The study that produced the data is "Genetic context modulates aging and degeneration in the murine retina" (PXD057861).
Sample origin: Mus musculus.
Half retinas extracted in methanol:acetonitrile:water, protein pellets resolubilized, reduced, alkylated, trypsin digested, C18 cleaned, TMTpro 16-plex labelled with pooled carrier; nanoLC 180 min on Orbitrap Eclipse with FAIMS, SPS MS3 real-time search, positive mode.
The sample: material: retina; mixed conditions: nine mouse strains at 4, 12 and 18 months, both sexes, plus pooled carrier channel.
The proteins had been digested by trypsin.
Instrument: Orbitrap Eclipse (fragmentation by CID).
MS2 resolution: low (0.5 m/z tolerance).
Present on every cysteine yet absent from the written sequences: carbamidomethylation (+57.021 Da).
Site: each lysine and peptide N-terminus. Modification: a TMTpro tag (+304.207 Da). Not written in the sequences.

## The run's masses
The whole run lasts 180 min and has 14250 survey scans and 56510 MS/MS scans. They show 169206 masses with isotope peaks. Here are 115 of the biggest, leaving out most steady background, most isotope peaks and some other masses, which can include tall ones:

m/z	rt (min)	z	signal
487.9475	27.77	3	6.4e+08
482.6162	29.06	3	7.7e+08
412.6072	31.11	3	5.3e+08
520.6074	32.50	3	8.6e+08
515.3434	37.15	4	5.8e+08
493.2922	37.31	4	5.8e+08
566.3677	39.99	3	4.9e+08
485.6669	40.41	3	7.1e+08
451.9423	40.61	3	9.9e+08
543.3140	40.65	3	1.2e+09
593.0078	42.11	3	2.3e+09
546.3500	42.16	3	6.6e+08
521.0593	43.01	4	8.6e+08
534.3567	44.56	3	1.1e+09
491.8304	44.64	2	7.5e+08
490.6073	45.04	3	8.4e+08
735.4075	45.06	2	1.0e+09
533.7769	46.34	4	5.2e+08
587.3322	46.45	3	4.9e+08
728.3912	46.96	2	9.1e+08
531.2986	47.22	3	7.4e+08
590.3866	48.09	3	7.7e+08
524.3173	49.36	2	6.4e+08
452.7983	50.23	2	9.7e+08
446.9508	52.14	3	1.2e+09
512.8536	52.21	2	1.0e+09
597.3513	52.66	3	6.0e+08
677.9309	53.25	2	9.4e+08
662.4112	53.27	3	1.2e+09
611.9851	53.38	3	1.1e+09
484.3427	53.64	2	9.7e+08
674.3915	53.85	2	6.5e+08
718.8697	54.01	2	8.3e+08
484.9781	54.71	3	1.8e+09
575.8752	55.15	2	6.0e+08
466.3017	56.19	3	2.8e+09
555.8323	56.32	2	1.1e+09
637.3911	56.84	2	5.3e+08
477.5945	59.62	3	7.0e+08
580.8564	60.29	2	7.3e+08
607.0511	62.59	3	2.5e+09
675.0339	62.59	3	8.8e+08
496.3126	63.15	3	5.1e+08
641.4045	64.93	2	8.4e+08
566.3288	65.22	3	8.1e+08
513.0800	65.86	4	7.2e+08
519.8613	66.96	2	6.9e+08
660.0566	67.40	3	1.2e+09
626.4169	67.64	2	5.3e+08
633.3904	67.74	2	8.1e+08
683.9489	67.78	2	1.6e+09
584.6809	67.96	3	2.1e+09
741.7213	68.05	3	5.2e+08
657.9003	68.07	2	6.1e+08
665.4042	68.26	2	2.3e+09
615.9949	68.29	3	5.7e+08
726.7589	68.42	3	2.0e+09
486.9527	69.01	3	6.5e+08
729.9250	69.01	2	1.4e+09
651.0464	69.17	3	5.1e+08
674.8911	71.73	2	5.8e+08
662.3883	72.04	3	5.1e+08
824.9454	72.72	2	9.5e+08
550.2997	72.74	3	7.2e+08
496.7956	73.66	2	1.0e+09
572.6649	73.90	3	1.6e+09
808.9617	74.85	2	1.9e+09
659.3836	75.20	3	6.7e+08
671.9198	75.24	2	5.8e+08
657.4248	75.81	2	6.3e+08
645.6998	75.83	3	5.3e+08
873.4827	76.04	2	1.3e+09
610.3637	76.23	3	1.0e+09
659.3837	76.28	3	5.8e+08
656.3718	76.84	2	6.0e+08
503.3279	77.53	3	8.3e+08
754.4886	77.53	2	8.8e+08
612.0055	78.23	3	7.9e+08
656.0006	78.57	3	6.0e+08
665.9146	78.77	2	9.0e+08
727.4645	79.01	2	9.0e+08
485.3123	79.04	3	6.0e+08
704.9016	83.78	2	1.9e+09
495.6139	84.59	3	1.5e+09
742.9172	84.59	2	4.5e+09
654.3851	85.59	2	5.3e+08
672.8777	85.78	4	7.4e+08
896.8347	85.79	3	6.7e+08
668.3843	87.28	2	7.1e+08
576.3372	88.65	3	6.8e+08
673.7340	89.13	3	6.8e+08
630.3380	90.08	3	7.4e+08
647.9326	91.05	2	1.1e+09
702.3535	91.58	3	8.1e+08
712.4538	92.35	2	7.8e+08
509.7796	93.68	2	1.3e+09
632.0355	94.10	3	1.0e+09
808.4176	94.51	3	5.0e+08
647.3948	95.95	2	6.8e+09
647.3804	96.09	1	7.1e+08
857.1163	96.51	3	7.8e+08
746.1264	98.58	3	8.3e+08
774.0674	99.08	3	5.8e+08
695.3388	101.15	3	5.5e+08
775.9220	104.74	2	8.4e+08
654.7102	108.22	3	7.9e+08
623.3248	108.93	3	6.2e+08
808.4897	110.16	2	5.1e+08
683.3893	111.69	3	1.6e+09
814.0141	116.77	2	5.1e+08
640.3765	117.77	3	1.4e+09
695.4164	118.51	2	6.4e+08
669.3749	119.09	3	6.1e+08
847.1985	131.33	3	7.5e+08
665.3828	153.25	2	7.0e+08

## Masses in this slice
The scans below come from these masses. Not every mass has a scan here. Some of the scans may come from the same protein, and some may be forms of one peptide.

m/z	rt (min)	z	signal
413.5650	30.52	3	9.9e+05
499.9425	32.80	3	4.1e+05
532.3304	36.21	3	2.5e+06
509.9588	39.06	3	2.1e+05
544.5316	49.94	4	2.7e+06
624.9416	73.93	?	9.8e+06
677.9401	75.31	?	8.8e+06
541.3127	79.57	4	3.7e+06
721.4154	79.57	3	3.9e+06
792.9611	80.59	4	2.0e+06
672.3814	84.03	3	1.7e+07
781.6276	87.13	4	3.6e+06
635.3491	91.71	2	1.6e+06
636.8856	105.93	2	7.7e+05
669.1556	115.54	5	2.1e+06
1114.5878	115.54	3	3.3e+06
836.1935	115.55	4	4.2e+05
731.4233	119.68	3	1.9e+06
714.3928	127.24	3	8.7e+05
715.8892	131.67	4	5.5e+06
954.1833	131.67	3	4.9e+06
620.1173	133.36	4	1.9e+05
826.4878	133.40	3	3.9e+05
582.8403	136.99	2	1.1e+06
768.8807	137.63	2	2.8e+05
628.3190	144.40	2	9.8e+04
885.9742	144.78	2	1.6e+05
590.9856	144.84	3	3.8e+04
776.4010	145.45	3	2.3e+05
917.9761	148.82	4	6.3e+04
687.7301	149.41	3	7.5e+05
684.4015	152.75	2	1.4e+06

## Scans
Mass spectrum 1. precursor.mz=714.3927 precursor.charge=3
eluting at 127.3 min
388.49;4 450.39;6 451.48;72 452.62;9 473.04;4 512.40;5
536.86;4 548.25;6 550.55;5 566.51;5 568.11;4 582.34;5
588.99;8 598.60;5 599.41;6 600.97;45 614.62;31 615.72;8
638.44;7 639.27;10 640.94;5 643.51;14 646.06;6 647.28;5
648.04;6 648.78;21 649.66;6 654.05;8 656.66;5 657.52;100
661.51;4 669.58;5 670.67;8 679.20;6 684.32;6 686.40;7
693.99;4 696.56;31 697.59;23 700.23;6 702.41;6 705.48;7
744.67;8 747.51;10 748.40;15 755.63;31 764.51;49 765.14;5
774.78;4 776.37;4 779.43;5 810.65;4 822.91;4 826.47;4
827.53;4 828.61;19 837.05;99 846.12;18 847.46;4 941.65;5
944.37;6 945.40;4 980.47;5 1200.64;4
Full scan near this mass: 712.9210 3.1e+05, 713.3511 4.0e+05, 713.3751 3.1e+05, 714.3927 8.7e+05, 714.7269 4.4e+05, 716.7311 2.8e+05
Candidate peptides:
* MMETFQQLITYK, 99%
From: Ubiquitin-protein ligase E3A (Ube3a, O08759)
Assignments: 451.48 = y1 | 452.62 = y1 isotope | 600.97 = b7++ | 614.62 = y2 | 615.72 = y2 isotope | 648.78 = b8-H2O++ | 657.52 = b8++ | 696.56 = b3 | 755.63 = b10-H2O++ | 764.51 = b10++ | 810.65 = y4-H2O | 828.61 = y4 | 837.05 = b11-H2O++ | 846.12 = b11++ | 941.65 = y5 | 1200.64 = b7

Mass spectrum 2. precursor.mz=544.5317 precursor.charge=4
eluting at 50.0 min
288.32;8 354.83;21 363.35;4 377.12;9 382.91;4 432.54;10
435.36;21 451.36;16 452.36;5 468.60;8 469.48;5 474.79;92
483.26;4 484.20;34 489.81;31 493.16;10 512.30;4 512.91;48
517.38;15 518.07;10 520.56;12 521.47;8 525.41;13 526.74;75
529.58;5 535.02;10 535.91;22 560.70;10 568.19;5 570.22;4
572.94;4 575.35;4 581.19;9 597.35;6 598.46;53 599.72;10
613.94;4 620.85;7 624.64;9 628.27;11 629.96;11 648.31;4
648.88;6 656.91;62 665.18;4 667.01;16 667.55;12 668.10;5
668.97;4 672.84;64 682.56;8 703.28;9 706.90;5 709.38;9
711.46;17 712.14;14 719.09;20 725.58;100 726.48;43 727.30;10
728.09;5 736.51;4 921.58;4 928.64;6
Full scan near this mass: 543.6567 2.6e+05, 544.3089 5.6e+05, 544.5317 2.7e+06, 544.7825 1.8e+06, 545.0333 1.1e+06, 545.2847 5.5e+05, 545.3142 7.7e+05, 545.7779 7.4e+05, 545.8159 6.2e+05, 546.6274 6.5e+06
Candidate peptides:
* YERPNYQGHQYFLR, 99%
From: Gamma-crystallin C (Crygc, Q61597) (or a close relative)
Assignments: 288.32 = y2 | 432.54 = y6++ | 435.36 = y3 | 484.20 = b9+++ | 526.74 = b10+++ | 581.19 = b11+++ or y4-NH3 | 597.35 = b2 | 598.46 = y4 | 628.27 = b7++ | 656.91 = b8++ | 709.38 = y5-NH3 | 712.14 = y11++ | 725.58 = b9++ or a3 | 736.51 = b3-NH3

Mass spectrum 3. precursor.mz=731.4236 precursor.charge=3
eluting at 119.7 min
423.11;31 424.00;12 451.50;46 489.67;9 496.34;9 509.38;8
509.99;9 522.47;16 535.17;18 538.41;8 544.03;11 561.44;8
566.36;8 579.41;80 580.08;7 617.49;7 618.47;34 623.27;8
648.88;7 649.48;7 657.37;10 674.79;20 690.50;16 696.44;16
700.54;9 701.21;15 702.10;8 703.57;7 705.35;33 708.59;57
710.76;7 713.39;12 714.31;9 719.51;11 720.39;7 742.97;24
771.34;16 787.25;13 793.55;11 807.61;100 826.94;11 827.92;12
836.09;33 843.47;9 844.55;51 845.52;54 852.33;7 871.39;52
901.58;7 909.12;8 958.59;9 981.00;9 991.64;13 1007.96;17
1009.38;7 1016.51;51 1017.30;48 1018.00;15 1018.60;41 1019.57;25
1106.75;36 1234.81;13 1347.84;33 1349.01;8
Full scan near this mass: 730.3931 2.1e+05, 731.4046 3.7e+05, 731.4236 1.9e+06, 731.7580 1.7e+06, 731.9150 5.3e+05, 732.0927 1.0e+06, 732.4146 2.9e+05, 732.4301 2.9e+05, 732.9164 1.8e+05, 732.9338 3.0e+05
Candidate peptides:
* AAFGGHLEAVEELLK, 95%
From: IQ motif and ankyrin repeat domain-containing protein 1 (Iqank1, Q3TYL0)
Assignments: 451.50 = y1 | 566.36 = a3 | 580.08 = b9++ | 674.79 = y9++ | 690.50 = b5-H2O | 708.59 = b5 | 742.97 = y10++ | 845.52 = b6 | 871.39 = b14++ | 909.12 = y14++ | 958.59 = b7 | 1234.81 = y8 | 1347.84 = y9 | 1349.01 = y9 isotope

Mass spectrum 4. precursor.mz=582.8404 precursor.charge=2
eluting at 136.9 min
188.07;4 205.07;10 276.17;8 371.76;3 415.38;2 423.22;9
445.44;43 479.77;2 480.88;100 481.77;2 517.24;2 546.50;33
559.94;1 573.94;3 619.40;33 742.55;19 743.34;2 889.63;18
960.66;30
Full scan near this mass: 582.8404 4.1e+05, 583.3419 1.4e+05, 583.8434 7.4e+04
Candidate peptides:
* AGIPVFAW, 99%
From: Adenosylhomocysteinase (Ahcy, P50247)
Assignments: 188.07 = y1-NH3 | 205.07 = y1 | 276.17 = y2 | 415.38 = b2-H2O | 423.22 = y3 | 546.50 = b3 | 573.94 = prec-H2O++ | 619.40 = y5 | 742.55 = b5 | 889.63 = b6 | 960.66 = b7

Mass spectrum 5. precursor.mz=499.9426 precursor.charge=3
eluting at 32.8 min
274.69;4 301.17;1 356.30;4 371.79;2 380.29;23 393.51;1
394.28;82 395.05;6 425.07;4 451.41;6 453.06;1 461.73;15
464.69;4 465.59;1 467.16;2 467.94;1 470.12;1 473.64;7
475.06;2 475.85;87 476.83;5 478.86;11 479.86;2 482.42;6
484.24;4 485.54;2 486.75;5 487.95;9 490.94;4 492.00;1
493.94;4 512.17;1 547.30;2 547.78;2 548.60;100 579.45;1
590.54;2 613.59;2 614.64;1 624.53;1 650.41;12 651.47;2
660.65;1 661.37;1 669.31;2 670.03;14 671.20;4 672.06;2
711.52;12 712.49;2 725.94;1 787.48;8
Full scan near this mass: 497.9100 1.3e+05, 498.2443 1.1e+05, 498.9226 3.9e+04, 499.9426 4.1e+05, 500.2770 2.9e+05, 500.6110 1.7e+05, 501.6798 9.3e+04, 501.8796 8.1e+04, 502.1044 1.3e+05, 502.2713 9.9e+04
Candidate peptides:
* CNAHYPK, 99%
From: LIM and SH3 domain protein 1 (Lasp1, Q61792) (or a close relative)
Assignments: 356.30 = y3++ | 394.28 = b4++ | 425.07 = y4++ | 451.41 = y1 | 475.85 = b5++ | 548.60 = y2 | 650.41 = b3 | 651.47 = b3 isotope | 711.52 = y3 | 712.49 = y3 isotope | 787.48 = b4

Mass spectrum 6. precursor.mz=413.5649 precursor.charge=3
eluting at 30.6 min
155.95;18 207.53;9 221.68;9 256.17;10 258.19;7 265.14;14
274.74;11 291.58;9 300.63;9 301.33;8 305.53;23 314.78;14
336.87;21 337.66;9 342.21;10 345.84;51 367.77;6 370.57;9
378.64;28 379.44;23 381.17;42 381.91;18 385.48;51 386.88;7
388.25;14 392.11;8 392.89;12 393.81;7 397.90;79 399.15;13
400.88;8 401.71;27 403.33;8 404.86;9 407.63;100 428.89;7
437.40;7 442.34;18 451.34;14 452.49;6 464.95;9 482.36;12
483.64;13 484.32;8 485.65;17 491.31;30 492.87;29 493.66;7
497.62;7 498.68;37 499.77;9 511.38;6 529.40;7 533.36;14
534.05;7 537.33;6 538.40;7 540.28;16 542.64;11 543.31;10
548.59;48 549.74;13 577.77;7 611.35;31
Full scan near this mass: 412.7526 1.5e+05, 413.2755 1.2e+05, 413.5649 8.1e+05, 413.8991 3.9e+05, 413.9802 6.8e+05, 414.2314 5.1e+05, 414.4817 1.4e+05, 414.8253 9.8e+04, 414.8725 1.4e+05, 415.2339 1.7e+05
Candidate peptides:
* HSVEVQVH, 98%
From: Cytosolic acyl coenzyme A thioester hydrolase (Acot7, Q91V12)
Assignments: 155.95 = y1 | 221.68 = b1++ | 314.78 = b3++ | 407.63 = prec-H2O+++ | 428.89 = b5++ | 442.34 = b1 | 482.36 = y4 | 492.87 = b6++ | 511.38 = b2-H2O | 529.40 = b2 | 542.64 = b7++ | 611.35 = y5

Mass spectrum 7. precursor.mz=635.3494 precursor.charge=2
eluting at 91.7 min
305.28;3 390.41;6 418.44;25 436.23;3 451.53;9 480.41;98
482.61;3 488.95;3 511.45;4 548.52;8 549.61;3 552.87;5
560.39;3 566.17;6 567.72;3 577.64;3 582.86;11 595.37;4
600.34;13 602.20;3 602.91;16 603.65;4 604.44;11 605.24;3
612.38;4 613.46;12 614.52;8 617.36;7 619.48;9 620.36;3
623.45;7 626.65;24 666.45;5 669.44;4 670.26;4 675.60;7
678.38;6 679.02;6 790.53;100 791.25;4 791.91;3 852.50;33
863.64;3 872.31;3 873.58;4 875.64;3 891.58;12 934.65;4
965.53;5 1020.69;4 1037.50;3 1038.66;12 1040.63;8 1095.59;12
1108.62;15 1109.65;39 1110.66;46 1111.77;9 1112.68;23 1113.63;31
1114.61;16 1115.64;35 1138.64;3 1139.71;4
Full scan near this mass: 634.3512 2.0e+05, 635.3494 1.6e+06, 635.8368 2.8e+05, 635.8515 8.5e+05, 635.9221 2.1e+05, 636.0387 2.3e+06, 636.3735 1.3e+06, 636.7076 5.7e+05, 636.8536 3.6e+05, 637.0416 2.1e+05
Candidate peptides:
* LWADTFGR, 99%
From: Voltage-dependent calcium channel subunit alpha-2/delta-4 (Cacna2d4, Q5RJF7)
Assignments: 390.41 = a1 | 418.44 = b1 | 480.41 = y4 | 595.37 = y5 | 604.44 = b2 | 605.24 = b2 isotope | 626.65 = prec-H2O++ | 666.45 = y6 | 675.60 = b3 | 790.53 = b4 | 852.50 = y7 | 873.58 = b5-H2O | 891.58 = b5 | 1020.69 = b6-H2O | 1038.66 = b6 | 1095.59 = b7

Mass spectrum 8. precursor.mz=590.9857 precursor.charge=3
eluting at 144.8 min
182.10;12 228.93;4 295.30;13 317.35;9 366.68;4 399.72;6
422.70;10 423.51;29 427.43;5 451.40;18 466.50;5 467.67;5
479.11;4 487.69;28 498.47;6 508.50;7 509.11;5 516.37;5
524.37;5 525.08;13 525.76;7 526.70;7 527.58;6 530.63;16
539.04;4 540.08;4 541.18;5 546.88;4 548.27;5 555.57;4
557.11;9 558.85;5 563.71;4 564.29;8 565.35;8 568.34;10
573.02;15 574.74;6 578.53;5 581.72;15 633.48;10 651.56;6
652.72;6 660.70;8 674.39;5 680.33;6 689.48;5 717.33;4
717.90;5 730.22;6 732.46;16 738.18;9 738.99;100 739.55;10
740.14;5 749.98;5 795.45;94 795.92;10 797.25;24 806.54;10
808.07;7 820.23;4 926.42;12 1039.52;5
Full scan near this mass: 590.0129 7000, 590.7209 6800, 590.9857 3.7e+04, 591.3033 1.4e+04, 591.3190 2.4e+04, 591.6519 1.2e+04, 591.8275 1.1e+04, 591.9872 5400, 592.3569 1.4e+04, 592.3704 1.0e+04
Candidate peptides:
* SLQVLEGCWVLY, 90%
From: Gamma-crystallin C (Crygc, Q61597)
Assignments: 182.10 = y1 | 295.30 = y2 | 317.35 = b3++ | 423.51 = b5++ | 487.69 = b6++ | 516.37 = b7++ | 633.48 = b3 | 689.48 = b9++ | 732.46 = b4 | 738.99 = b10++ | 795.45 = b11++ | 797.25 = y6 | 926.42 = y7 | 1039.52 = y8

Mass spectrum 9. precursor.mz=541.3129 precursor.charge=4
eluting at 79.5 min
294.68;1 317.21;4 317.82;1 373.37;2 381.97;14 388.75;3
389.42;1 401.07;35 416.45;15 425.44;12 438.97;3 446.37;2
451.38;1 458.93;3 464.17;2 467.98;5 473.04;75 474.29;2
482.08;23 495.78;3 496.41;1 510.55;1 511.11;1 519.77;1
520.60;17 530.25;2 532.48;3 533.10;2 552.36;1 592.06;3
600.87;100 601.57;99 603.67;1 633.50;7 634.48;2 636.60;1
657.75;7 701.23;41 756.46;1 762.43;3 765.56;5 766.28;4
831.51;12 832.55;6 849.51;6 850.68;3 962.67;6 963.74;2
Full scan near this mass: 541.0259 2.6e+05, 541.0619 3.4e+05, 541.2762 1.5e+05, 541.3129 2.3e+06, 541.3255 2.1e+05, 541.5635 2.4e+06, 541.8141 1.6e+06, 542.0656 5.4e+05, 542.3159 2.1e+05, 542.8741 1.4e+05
Candidate peptides:
* TNLESLPLVDTHSK, 99%
From: Vimentin (Vim, P20152)
Assignments: 381.97 = b4++ | 401.07 = y8+++ | 425.44 = b5++ | 482.08 = b6++ | 520.60 = b2 or y2-H2O | 592.06 = y8-H2O++ | 600.87 = y8++ | 633.50 = b3 | 634.48 = b3 isotope | 657.75 = y9++ | 701.23 = y10++ | 762.43 = b4 | 765.56 = y11++ | 831.51 = b5-H2O | 849.51 = b5 | 850.68 = b5 isotope | 962.67 = b6 | 963.74 = b6 isotope

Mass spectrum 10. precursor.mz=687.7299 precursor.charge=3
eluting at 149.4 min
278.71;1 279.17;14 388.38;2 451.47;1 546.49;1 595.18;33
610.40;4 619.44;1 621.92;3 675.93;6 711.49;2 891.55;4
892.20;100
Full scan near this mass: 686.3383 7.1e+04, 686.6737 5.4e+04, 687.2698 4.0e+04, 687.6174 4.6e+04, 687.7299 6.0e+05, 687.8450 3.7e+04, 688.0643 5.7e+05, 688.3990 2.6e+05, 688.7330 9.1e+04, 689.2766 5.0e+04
Candidate peptides:
* LVEDLESFLKPY, 60%
From: Sodium/potassium-transporting ATPase subunit beta-3 (Atp1b3, P97370), if the peptide is right
Assignments: 279.17 = y2 | 610.40 = b8-H2O++ | 675.93 = b9++ | 711.49 = y3 | 892.20 = b10++

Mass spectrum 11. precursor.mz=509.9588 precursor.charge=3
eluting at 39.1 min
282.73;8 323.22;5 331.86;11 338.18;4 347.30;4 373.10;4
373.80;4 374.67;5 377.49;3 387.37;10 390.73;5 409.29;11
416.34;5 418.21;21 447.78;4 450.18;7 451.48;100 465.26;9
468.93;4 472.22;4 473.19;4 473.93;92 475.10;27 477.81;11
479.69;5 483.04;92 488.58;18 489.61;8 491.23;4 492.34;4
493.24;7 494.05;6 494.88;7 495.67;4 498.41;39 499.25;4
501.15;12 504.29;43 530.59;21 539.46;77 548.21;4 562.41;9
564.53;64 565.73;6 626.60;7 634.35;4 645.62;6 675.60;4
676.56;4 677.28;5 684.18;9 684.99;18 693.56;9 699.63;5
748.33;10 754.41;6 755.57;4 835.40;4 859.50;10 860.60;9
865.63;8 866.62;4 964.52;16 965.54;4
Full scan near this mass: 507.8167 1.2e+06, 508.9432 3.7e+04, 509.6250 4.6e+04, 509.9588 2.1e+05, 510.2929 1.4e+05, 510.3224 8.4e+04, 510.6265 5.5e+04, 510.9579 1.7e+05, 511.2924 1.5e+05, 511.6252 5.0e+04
Candidate peptides:
* GASNNSEIK, 99%
From: Ubiquitin-protein ligase E3A (Ube3a, O08759)
Assignments: 409.29 = b6-H2O++ | 418.21 = b6++ | 451.48 = y1 | 473.93 = b7-H2O++ | 483.04 = b7++ | 504.29 = prec-H2O+++ | 530.59 = b8-H2O++ | 539.46 = b8++ | 564.53 = y2 | 565.73 = y2 isotope | 634.35 = b4 | 675.60 = y3-H2O | 693.56 = y3 | 964.52 = b7 | 965.54 = b7 isotope

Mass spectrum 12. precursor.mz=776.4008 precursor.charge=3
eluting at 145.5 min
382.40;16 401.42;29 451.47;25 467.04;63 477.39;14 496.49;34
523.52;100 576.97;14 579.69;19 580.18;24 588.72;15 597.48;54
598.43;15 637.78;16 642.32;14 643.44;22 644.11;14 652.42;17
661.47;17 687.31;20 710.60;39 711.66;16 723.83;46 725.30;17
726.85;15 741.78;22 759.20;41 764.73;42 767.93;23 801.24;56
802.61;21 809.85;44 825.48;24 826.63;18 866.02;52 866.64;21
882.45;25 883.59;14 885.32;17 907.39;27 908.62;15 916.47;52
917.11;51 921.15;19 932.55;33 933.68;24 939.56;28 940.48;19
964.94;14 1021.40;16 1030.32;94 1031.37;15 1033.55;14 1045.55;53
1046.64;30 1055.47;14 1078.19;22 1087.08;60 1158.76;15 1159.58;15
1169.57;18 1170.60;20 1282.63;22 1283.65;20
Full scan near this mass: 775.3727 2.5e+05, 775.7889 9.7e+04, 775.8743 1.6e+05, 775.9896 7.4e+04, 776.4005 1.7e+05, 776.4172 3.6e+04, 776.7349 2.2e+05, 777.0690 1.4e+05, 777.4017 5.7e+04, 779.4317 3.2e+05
Candidate peptides:
* DGPLNMILDDGGDLTNLIH, 99%
From: Adenosylhomocysteinase (Ahcy, P50247)
Assignments: 382.40 = y3 | 477.39 = b2 | 496.49 = y4 | 597.48 = y5 | 598.43 = y5 isotope | 637.78 = b9++ | 687.31 = b4 | 710.60 = y6 | 711.66 = y6 isotope | 723.83 = b11++ | 809.85 = b13++ | 825.48 = y7 | 866.02 = b14++ | 882.45 = y8 | 883.59 = y8 isotope | 916.47 = b15++ | 932.55 = b6 | 933.68 = b6 isotope | 939.56 = y9 | 940.48 = y9 isotope | 1030.32 = b17++ | 1045.55 = b7 | 1046.64 = b7 isotope | 1158.76 = b8 | 1169.57 = y11 | 1282.63 = y12 | 1283.65 = y12 isotope

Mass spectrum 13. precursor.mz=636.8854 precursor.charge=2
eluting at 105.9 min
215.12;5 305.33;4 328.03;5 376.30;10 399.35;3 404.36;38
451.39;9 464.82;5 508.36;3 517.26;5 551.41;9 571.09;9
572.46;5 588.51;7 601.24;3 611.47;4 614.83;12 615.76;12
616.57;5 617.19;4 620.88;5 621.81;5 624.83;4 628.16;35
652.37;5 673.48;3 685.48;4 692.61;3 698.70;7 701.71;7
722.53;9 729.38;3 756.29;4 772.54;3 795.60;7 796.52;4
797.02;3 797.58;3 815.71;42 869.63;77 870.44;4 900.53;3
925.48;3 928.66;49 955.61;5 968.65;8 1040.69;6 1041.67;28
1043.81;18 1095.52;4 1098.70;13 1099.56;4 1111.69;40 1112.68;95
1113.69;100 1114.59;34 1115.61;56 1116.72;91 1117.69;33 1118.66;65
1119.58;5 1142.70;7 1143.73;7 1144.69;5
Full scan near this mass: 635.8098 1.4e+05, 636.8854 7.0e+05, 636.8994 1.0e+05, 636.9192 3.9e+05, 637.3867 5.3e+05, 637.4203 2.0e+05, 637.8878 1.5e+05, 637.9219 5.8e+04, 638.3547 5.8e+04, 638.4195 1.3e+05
Candidate peptides:
* VFTYLIGR, 99%
From: Voltage-dependent calcium channel subunit alpha-2/delta-4 (Cacna2d4, Q5RJF7)
Assignments: 215.12 = y2-NH3 | 376.30 = a1 | 404.36 = b1 | 551.41 = b2 | 628.16 = prec-H2O++ | 652.37 = b3 | 722.53 = y6 | 869.63 = y7 | 870.44 = y7 isotope | 928.66 = b5 | 1041.67 = b6 | 1098.70 = b7 | 1099.56 = b7 isotope

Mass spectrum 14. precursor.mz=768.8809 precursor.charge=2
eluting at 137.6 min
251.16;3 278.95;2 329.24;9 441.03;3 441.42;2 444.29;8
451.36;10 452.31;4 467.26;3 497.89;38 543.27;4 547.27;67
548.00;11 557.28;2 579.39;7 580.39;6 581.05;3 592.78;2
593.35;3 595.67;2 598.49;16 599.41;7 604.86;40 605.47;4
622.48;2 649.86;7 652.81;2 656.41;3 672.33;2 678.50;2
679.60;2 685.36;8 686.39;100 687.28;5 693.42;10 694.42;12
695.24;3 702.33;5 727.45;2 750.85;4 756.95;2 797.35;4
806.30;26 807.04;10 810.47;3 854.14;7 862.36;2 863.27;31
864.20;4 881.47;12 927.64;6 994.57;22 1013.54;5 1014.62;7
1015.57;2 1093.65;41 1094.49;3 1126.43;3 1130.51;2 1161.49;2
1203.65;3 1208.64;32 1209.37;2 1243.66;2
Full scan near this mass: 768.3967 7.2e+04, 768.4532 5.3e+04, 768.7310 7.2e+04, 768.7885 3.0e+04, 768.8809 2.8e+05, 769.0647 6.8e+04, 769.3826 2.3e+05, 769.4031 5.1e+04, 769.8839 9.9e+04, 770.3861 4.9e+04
Candidate peptides:
* NFDEALVDYF, 98%
From: Heat shock 70 kDa protein 4L (Hspa4l, P48722)
Assignments: 329.24 = y2 | 444.29 = y3 | 543.27 = y4 | 656.41 = y5 | 727.45 = y6 | 810.47 = b4 | 881.47 = b5 | 994.57 = b6 | 1093.65 = b7 | 1094.49 = b7 isotope | 1208.64 = b8

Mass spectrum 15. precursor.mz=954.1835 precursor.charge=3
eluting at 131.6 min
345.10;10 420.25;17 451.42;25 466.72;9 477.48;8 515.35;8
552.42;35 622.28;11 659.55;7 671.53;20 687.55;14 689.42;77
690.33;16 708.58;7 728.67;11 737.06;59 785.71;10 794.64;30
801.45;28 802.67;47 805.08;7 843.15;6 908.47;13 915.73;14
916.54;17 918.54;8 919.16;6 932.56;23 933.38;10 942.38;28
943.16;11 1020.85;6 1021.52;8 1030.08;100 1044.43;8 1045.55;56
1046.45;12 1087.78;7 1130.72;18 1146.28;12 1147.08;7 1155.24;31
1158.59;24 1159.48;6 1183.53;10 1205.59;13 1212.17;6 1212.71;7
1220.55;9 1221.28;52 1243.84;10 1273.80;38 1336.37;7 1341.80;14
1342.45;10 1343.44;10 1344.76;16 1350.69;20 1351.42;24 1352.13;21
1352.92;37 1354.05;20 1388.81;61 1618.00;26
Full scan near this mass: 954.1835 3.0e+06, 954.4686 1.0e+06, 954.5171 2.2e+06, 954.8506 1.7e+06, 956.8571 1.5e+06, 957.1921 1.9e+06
Compared with scan 12, this peptide measures about 533.35 Da heavier. The peaks in common include that scan's b2, b4, b6, b7, b8, b15++ and b17++. Moved by the same mass: that scan's y3 to 915.73 (y5 here), y5 to 1130.72 (y7 here), y6 to 1243.84 (y8 here).
Candidate peptides:
* DGPLNMILDDGGDLTNLIHTK, 99%
From: Adenosylhomocysteinase (Ahcy, P50247)
Assignments: 420.25 = b1 | 451.42 = y1 | 477.48 = b2 | 515.35 = y6++ | 552.42 = y2 | 659.55 = a4 | 671.53 = y3-H2O | 687.55 = b4 | 689.42 = y3 | 690.33 = y3 isotope | 708.58 = y10++ | 737.06 = y11++ | 785.71 = y12-H2O++ or y4-NH3 | 794.64 = y12++ | 801.45 = b5 | 802.67 = y4 | 843.15 = y13-H2O++ | 908.47 = y14++ | 915.73 = y5 | 916.54 = b15++ | 932.56 = b6 | 933.38 = b6 isotope | 1030.08 = b17++ | 1045.55 = b7 | 1046.45 = b7 isotope | 1087.78 = y17++ | 1130.72 = y7 | 1146.28 = b19-H2O++ | 1155.24 = b19++ | 1158.59 = b8 | 1159.48 = b8 isotope | 1205.59 = b20++ | 1212.17 = y20-H2O++ | 1221.28 = y20++ | 1243.84 = y8 | 1273.80 = b9 | 1341.80 = y9-NH3 | 1388.81 = b10 | 1618.00 = b13

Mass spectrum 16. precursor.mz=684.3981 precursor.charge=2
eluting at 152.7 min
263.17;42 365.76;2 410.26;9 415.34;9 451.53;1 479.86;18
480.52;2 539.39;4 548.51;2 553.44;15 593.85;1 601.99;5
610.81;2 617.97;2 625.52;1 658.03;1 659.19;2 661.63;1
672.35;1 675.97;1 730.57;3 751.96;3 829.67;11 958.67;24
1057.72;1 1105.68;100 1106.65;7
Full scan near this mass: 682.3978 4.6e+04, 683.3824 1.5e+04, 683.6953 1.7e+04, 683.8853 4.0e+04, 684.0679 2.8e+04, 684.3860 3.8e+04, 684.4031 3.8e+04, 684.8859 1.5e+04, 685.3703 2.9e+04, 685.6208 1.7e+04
Candidate peptides:
* ILQAVEFPF, 99%
From: cAMP-dependent protein kinase catalytic subunit beta (Prkacb, P68181)
Assignments: 263.17 = y2 | 410.26 = y3 | 539.39 = y4 | 730.57 = b4 | 829.67 = b5 | 958.67 = b6 | 1105.68 = b7 | 1106.65 = b7 isotope

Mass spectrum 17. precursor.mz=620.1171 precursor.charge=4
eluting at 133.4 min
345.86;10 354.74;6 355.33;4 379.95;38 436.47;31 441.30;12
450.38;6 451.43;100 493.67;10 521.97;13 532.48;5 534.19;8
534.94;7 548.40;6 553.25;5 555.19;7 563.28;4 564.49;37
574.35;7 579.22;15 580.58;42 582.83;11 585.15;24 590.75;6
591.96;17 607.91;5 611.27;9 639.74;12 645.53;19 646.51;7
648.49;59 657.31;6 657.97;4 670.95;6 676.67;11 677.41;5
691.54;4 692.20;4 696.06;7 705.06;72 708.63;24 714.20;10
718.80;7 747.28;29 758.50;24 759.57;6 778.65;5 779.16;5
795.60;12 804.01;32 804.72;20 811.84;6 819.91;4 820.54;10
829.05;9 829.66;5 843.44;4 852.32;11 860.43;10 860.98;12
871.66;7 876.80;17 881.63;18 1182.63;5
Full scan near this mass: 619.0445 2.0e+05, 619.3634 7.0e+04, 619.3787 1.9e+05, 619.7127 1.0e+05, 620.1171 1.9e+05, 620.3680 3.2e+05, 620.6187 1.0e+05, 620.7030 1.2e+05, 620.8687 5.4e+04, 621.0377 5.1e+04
Candidate peptides:
* VQLLLNGGDVLETLQEK, 99%
From: Glutamate--cysteine ligase catalytic subunit (Gclc, P97494)
Assignments: 379.95 = b4++ | 436.47 = b5++ | 451.43 = y1 | 521.97 = b7++ | 532.48 = b2 | 580.58 = y2 | 607.91 = b9++ | 645.53 = b3 | 646.51 = b3 isotope | 648.49 = b10-H2O++ | 691.54 = y3-NH3 | 705.06 = b11-H2O++ | 708.63 = y3 | 714.20 = b11++ | 747.28 = y11++ | 758.50 = b4 | 759.57 = b4 isotope | 778.65 = b12++ | 804.01 = y12++ | 829.05 = b13++ | 860.43 = y13++ | 871.66 = b5 | 876.80 = b14-H2O++

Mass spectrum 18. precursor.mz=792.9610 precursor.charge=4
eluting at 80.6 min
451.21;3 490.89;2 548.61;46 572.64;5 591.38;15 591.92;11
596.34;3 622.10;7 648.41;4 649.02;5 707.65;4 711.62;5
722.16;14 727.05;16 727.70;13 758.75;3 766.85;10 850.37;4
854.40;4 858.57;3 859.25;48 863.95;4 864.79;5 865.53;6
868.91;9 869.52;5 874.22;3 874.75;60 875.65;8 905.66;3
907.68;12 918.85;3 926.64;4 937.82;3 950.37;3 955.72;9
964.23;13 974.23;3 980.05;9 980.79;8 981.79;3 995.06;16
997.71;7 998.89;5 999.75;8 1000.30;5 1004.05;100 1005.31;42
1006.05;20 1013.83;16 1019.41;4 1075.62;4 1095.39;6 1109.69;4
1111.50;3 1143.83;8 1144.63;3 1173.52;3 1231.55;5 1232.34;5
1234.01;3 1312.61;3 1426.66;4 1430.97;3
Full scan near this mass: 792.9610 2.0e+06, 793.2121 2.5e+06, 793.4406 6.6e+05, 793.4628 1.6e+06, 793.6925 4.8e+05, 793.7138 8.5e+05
Candidate peptides:
* SKELDNFCNPIVYKPK, 99%
From: Heat shock 70 kDa protein 4L (Hspa4l, P48722)
Assignments: 548.61 = y2 | 591.38 = b5++ | 722.16 = b7++ | 727.05 = y7++ | 859.25 = b9++ | 874.75 = b14+++ | 907.68 = b10++ | 937.82 = y10++ | 964.23 = b11++ | 980.79 = y3 | 981.79 = y3 isotope | 995.06 = y11++ | 1013.83 = b12++ | 1095.39 = b13++ | 1143.83 = y4 | 1144.63 = y4 isotope | 1173.52 = y14++

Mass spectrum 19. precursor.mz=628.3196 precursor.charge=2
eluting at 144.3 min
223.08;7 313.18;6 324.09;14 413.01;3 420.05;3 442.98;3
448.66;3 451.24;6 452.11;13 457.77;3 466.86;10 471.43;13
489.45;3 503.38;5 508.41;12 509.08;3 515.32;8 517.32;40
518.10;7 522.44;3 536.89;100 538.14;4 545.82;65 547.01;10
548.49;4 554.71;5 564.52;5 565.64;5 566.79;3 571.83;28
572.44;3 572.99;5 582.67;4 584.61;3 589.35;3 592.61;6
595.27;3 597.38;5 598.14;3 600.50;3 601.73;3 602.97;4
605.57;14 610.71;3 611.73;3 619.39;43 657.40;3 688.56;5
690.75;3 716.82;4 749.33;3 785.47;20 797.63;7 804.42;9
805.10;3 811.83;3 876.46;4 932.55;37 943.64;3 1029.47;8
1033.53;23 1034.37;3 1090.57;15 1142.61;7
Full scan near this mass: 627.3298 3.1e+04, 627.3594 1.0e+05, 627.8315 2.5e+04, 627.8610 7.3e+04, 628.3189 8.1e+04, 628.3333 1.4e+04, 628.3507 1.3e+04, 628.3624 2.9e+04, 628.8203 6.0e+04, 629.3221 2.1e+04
Candidate peptides:
* FFGEFTGF, 99%
From: 116 kDa U5 small nuclear ribonucleoprotein component (Eftud2, O08810)
Assignments: 223.08 = y2 | 324.09 = y3 | 452.11 = b1 | 471.43 = y4 | 619.39 = prec-H2O++ | 657.40 = y6 | 785.47 = b4 | 804.42 = y7 | 932.55 = b5 | 1033.53 = b6 | 1034.37 = b6 isotope | 1090.57 = b7

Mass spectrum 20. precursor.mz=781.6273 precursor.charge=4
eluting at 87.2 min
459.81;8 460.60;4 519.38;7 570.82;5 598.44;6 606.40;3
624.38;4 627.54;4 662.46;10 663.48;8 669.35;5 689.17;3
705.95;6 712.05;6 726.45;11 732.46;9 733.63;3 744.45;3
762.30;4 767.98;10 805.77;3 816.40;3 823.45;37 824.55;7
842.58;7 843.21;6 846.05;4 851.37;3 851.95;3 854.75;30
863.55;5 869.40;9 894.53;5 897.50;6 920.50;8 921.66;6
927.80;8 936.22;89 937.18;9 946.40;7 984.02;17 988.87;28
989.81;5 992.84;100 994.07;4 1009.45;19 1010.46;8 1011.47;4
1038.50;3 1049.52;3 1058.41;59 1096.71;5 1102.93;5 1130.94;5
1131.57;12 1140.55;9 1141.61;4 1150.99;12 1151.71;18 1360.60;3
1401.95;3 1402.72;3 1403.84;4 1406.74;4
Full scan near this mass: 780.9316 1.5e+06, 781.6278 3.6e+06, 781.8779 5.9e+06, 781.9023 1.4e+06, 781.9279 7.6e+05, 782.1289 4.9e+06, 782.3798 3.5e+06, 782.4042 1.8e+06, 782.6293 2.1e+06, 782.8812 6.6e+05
Candidate peptides:
* VDSGCWMLYERPNYQGHQYFLR, 99%
From: Gamma-crystallin C (Crygc, Q61597) (or a close relative)
Assignments: 519.38 = b2 | 598.44 = y4 | 606.40 = b3 | 662.46 = y15+++ | 712.05 = y11++ | 726.45 = y5 | 767.98 = y17+++ | 823.45 = b5 | 824.55 = b5 isotope | 851.37 = b11++ | 854.75 = y13++ | 863.55 = y6 | 869.40 = y20+++ | 920.50 = y7 | 921.66 = y7 isotope | 936.22 = y14++ | 992.84 = y15++ | 1009.45 = b6 | 1010.46 = b6 isotope | 1038.50 = b14++ | 1058.41 = y16++ | 1140.55 = b7 | 1141.61 = b7 isotope | 1150.99 = y17++ | 1360.60 = y21++

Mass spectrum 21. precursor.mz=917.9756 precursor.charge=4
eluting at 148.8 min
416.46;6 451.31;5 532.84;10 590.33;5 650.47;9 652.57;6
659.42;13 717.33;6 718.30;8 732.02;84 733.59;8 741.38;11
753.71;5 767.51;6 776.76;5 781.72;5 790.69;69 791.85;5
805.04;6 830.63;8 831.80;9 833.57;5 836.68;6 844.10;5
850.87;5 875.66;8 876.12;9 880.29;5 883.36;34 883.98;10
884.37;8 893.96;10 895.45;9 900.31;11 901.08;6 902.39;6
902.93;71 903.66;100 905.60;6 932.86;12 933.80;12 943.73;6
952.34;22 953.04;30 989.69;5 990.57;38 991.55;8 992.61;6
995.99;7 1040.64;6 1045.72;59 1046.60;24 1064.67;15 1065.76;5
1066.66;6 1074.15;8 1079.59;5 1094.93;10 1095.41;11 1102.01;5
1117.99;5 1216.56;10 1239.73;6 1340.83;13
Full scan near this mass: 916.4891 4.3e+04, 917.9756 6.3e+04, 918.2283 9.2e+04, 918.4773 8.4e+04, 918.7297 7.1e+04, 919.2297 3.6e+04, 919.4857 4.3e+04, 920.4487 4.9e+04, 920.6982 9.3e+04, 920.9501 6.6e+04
Candidate peptides:
* PSDLLCPETYVWVPIEQCLPSLDNSK, 99%
From: Arginyl-tRNA--protein transferase 1 (Ate1, Q9Z2A5)
Assignments: 451.31 = y1 | 532.84 = y7++ | 652.57 = y3 | 659.42 = b9++ | 717.33 = b4 | 733.59 = y10++ | 767.51 = y4 | 790.69 = b11++ | 830.63 = b5 | 893.96 = y13-H2O++ | 902.93 = y13++ | 932.86 = b13++ | 952.34 = y14++ | 990.57 = b6 | 991.55 = b6 isotope | 1045.72 = y15++ | 1064.67 = y7 | 1065.76 = y7 isotope | 1095.41 = y16++ | 1216.56 = b8

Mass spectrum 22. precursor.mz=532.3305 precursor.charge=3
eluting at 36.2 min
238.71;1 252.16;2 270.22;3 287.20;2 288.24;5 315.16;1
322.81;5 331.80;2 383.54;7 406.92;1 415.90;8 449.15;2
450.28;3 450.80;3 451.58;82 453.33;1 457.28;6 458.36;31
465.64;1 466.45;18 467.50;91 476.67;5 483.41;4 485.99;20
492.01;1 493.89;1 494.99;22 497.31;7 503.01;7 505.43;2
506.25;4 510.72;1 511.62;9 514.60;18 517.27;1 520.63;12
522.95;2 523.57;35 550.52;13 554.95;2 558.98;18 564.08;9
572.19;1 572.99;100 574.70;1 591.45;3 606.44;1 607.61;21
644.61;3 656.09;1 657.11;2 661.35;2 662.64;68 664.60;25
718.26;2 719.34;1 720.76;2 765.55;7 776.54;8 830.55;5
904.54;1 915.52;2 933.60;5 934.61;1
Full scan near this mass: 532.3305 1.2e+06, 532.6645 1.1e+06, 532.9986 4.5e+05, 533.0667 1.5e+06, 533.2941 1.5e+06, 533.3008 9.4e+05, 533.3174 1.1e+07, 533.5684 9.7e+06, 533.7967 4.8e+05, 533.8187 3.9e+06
Candidate peptides:
* DELIRNVK, 85%
From: 116 kDa U5 small nuclear ribonucleoprotein component (Eftud2, O08810)
Assignments: 451.58 = y1 | 466.45 = b5++ | 467.50 = y5++ | 514.60 = b6-H2O++ | 523.57 = b6++ | 550.52 = y2 | 564.08 = b7-H2O++ | 572.99 = b7++ | 644.61 = b3-H2O | 662.64 = b3 | 664.60 = y3 | 933.60 = y5 | 934.61 = y5 isotope

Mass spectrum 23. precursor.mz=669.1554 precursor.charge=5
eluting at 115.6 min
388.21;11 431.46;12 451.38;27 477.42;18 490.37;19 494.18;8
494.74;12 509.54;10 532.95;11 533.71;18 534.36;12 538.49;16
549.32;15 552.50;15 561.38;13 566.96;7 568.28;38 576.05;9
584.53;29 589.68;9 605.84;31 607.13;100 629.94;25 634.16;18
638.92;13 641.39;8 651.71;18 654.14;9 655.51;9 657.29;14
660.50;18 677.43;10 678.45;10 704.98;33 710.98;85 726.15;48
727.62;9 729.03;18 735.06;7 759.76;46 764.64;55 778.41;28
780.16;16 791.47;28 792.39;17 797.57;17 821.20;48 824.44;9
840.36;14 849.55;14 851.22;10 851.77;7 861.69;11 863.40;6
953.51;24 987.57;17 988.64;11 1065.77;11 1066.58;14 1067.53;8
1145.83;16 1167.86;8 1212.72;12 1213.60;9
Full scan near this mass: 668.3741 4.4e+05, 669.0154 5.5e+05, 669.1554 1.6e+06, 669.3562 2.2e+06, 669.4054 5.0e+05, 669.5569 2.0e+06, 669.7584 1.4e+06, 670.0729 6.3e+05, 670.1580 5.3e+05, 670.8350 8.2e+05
Candidate peptides:
* EGDAFELTCEAIGKPQPVMVTWVR, 99%
From: Cell adhesion molecule 1 (Cadm1, Q8R5M8)
Assignments: 561.38 = y4 | 568.28 = y12+++ | 605.84 = y13+++ | 607.13 = y10++ | 660.50 = y5 | 677.43 = b4 | 726.15 = y16+++ | 759.76 = y17+++ | 764.64 = b11++ | 791.47 = y6 | 792.39 = y6 isotope | 821.20 = b12++ | 824.44 = b5 | 849.55 = b13++ | 851.77 = y12++ | 953.51 = b6 | 987.57 = y8 | 988.64 = y8 isotope | 1065.77 = b14++ | 1066.58 = b7 | 1067.53 = b7 isotope | 1212.72 = y10 | 1213.60 = y10 isotope

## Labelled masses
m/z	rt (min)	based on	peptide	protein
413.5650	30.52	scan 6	HSVEVQVH	Acot7
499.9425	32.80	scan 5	CNAHYPK	Lasp1 (or a close relative)
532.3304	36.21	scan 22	DELIRNVK	Eftud2
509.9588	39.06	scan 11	GASNNSEIK	Ube3a
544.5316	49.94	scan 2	YERPNYQGHQYFLR	Crygc (or a close relative)
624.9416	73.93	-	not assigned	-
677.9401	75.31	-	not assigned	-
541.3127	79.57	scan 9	TNLESLPLVDTHSK	Vim
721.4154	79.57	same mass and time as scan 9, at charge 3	TNLESLPLVDTHSK	Vim
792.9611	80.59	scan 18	SKELDNFCNPIVYKPK	Hspa4l
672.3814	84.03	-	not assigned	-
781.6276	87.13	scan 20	VDSGCWMLYERPNYQGHQYFLR	Crygc (or a close relative)
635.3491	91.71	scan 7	LWADTFGR	Cacna2d4
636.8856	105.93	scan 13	VFTYLIGR	Cacna2d4
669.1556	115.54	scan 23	EGDAFELTCEAIGKPQPVMVTWVR	Cadm1
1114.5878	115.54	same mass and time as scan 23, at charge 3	EGDAFELTCEAIGKPQPVMVTWVR	Cadm1
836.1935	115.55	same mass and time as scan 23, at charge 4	EGDAFELTCEAIGKPQPVMVTWVR	Cadm1
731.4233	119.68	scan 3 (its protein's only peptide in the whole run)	AAFGGHLEAVEELLK	Iqank1 (rests on one peptide)
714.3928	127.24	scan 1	MMETFQQLITYK	Ube3a
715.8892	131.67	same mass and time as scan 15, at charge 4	DGPLNMILDDGGDLTNLIHTK	Ahcy
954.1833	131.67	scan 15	DGPLNMILDDGGDLTNLIHTK	Ahcy
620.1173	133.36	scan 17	VQLLLNGGDVLETLQEK	Gclc
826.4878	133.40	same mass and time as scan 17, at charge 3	VQLLLNGGDVLETLQEK	Gclc
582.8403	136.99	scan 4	AGIPVFAW	Ahcy
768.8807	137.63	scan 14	NFDEALVDYF	Hspa4l
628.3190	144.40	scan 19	FFGEFTGF	Eftud2
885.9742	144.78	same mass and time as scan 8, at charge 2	SLQVLEGCWVLY	Crygc
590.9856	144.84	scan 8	SLQVLEGCWVLY	Crygc
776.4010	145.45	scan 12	DGPLNMILDDGGDLTNLIH	Ahcy
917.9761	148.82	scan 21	PSDLLCPETYVWVPIEQCLPSLDNSK	Ate1
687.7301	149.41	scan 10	LVEDLESFLKPY (uncertain)	Atp1b3, if the peptide is right
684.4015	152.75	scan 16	ILQAVEFPF	Prkacb

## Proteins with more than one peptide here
- Scans 1 and 11: 2 peptides of Ubiquitin-protein ligase E3A (Ube3a, O08759). These scans cover residues 100-108 and 334-345 of its 870 residues.
- Scans 2, 8 and 20: 3 peptides of Gamma-crystallin C (Crygc, Q61597). These scans cover residues 38-59 and 123-134 of its 174 residues. 2 of the peptides could also come from a close relative.
- Scans 4, 12 and 15: 3 peptides of Adenosylhomocysteinase (Ahcy, P50247). These scans cover residues 95-102 and 122-142 of its 432 residues.
- Scans 7 and 13: 2 peptides of Voltage-dependent calcium channel subunit alpha-2/delta-4 (Cacna2d4, Q5RJF7). These scans cover residues 58-65 and 406-413 of its 1116 residues.
- Scans 14 and 18: 2 peptides of Heat shock 70 kDa protein 4L (Hspa4l, P48722). These scans cover residues 235-244 and 775-790 of its 838 residues.
- Scans 19 and 22: 2 peptides of 116 kDa U5 small nuclear ribonucleoprotein component (Eftud2, O08810). These scans cover residues 422-429 and 780-787 of its 971 residues.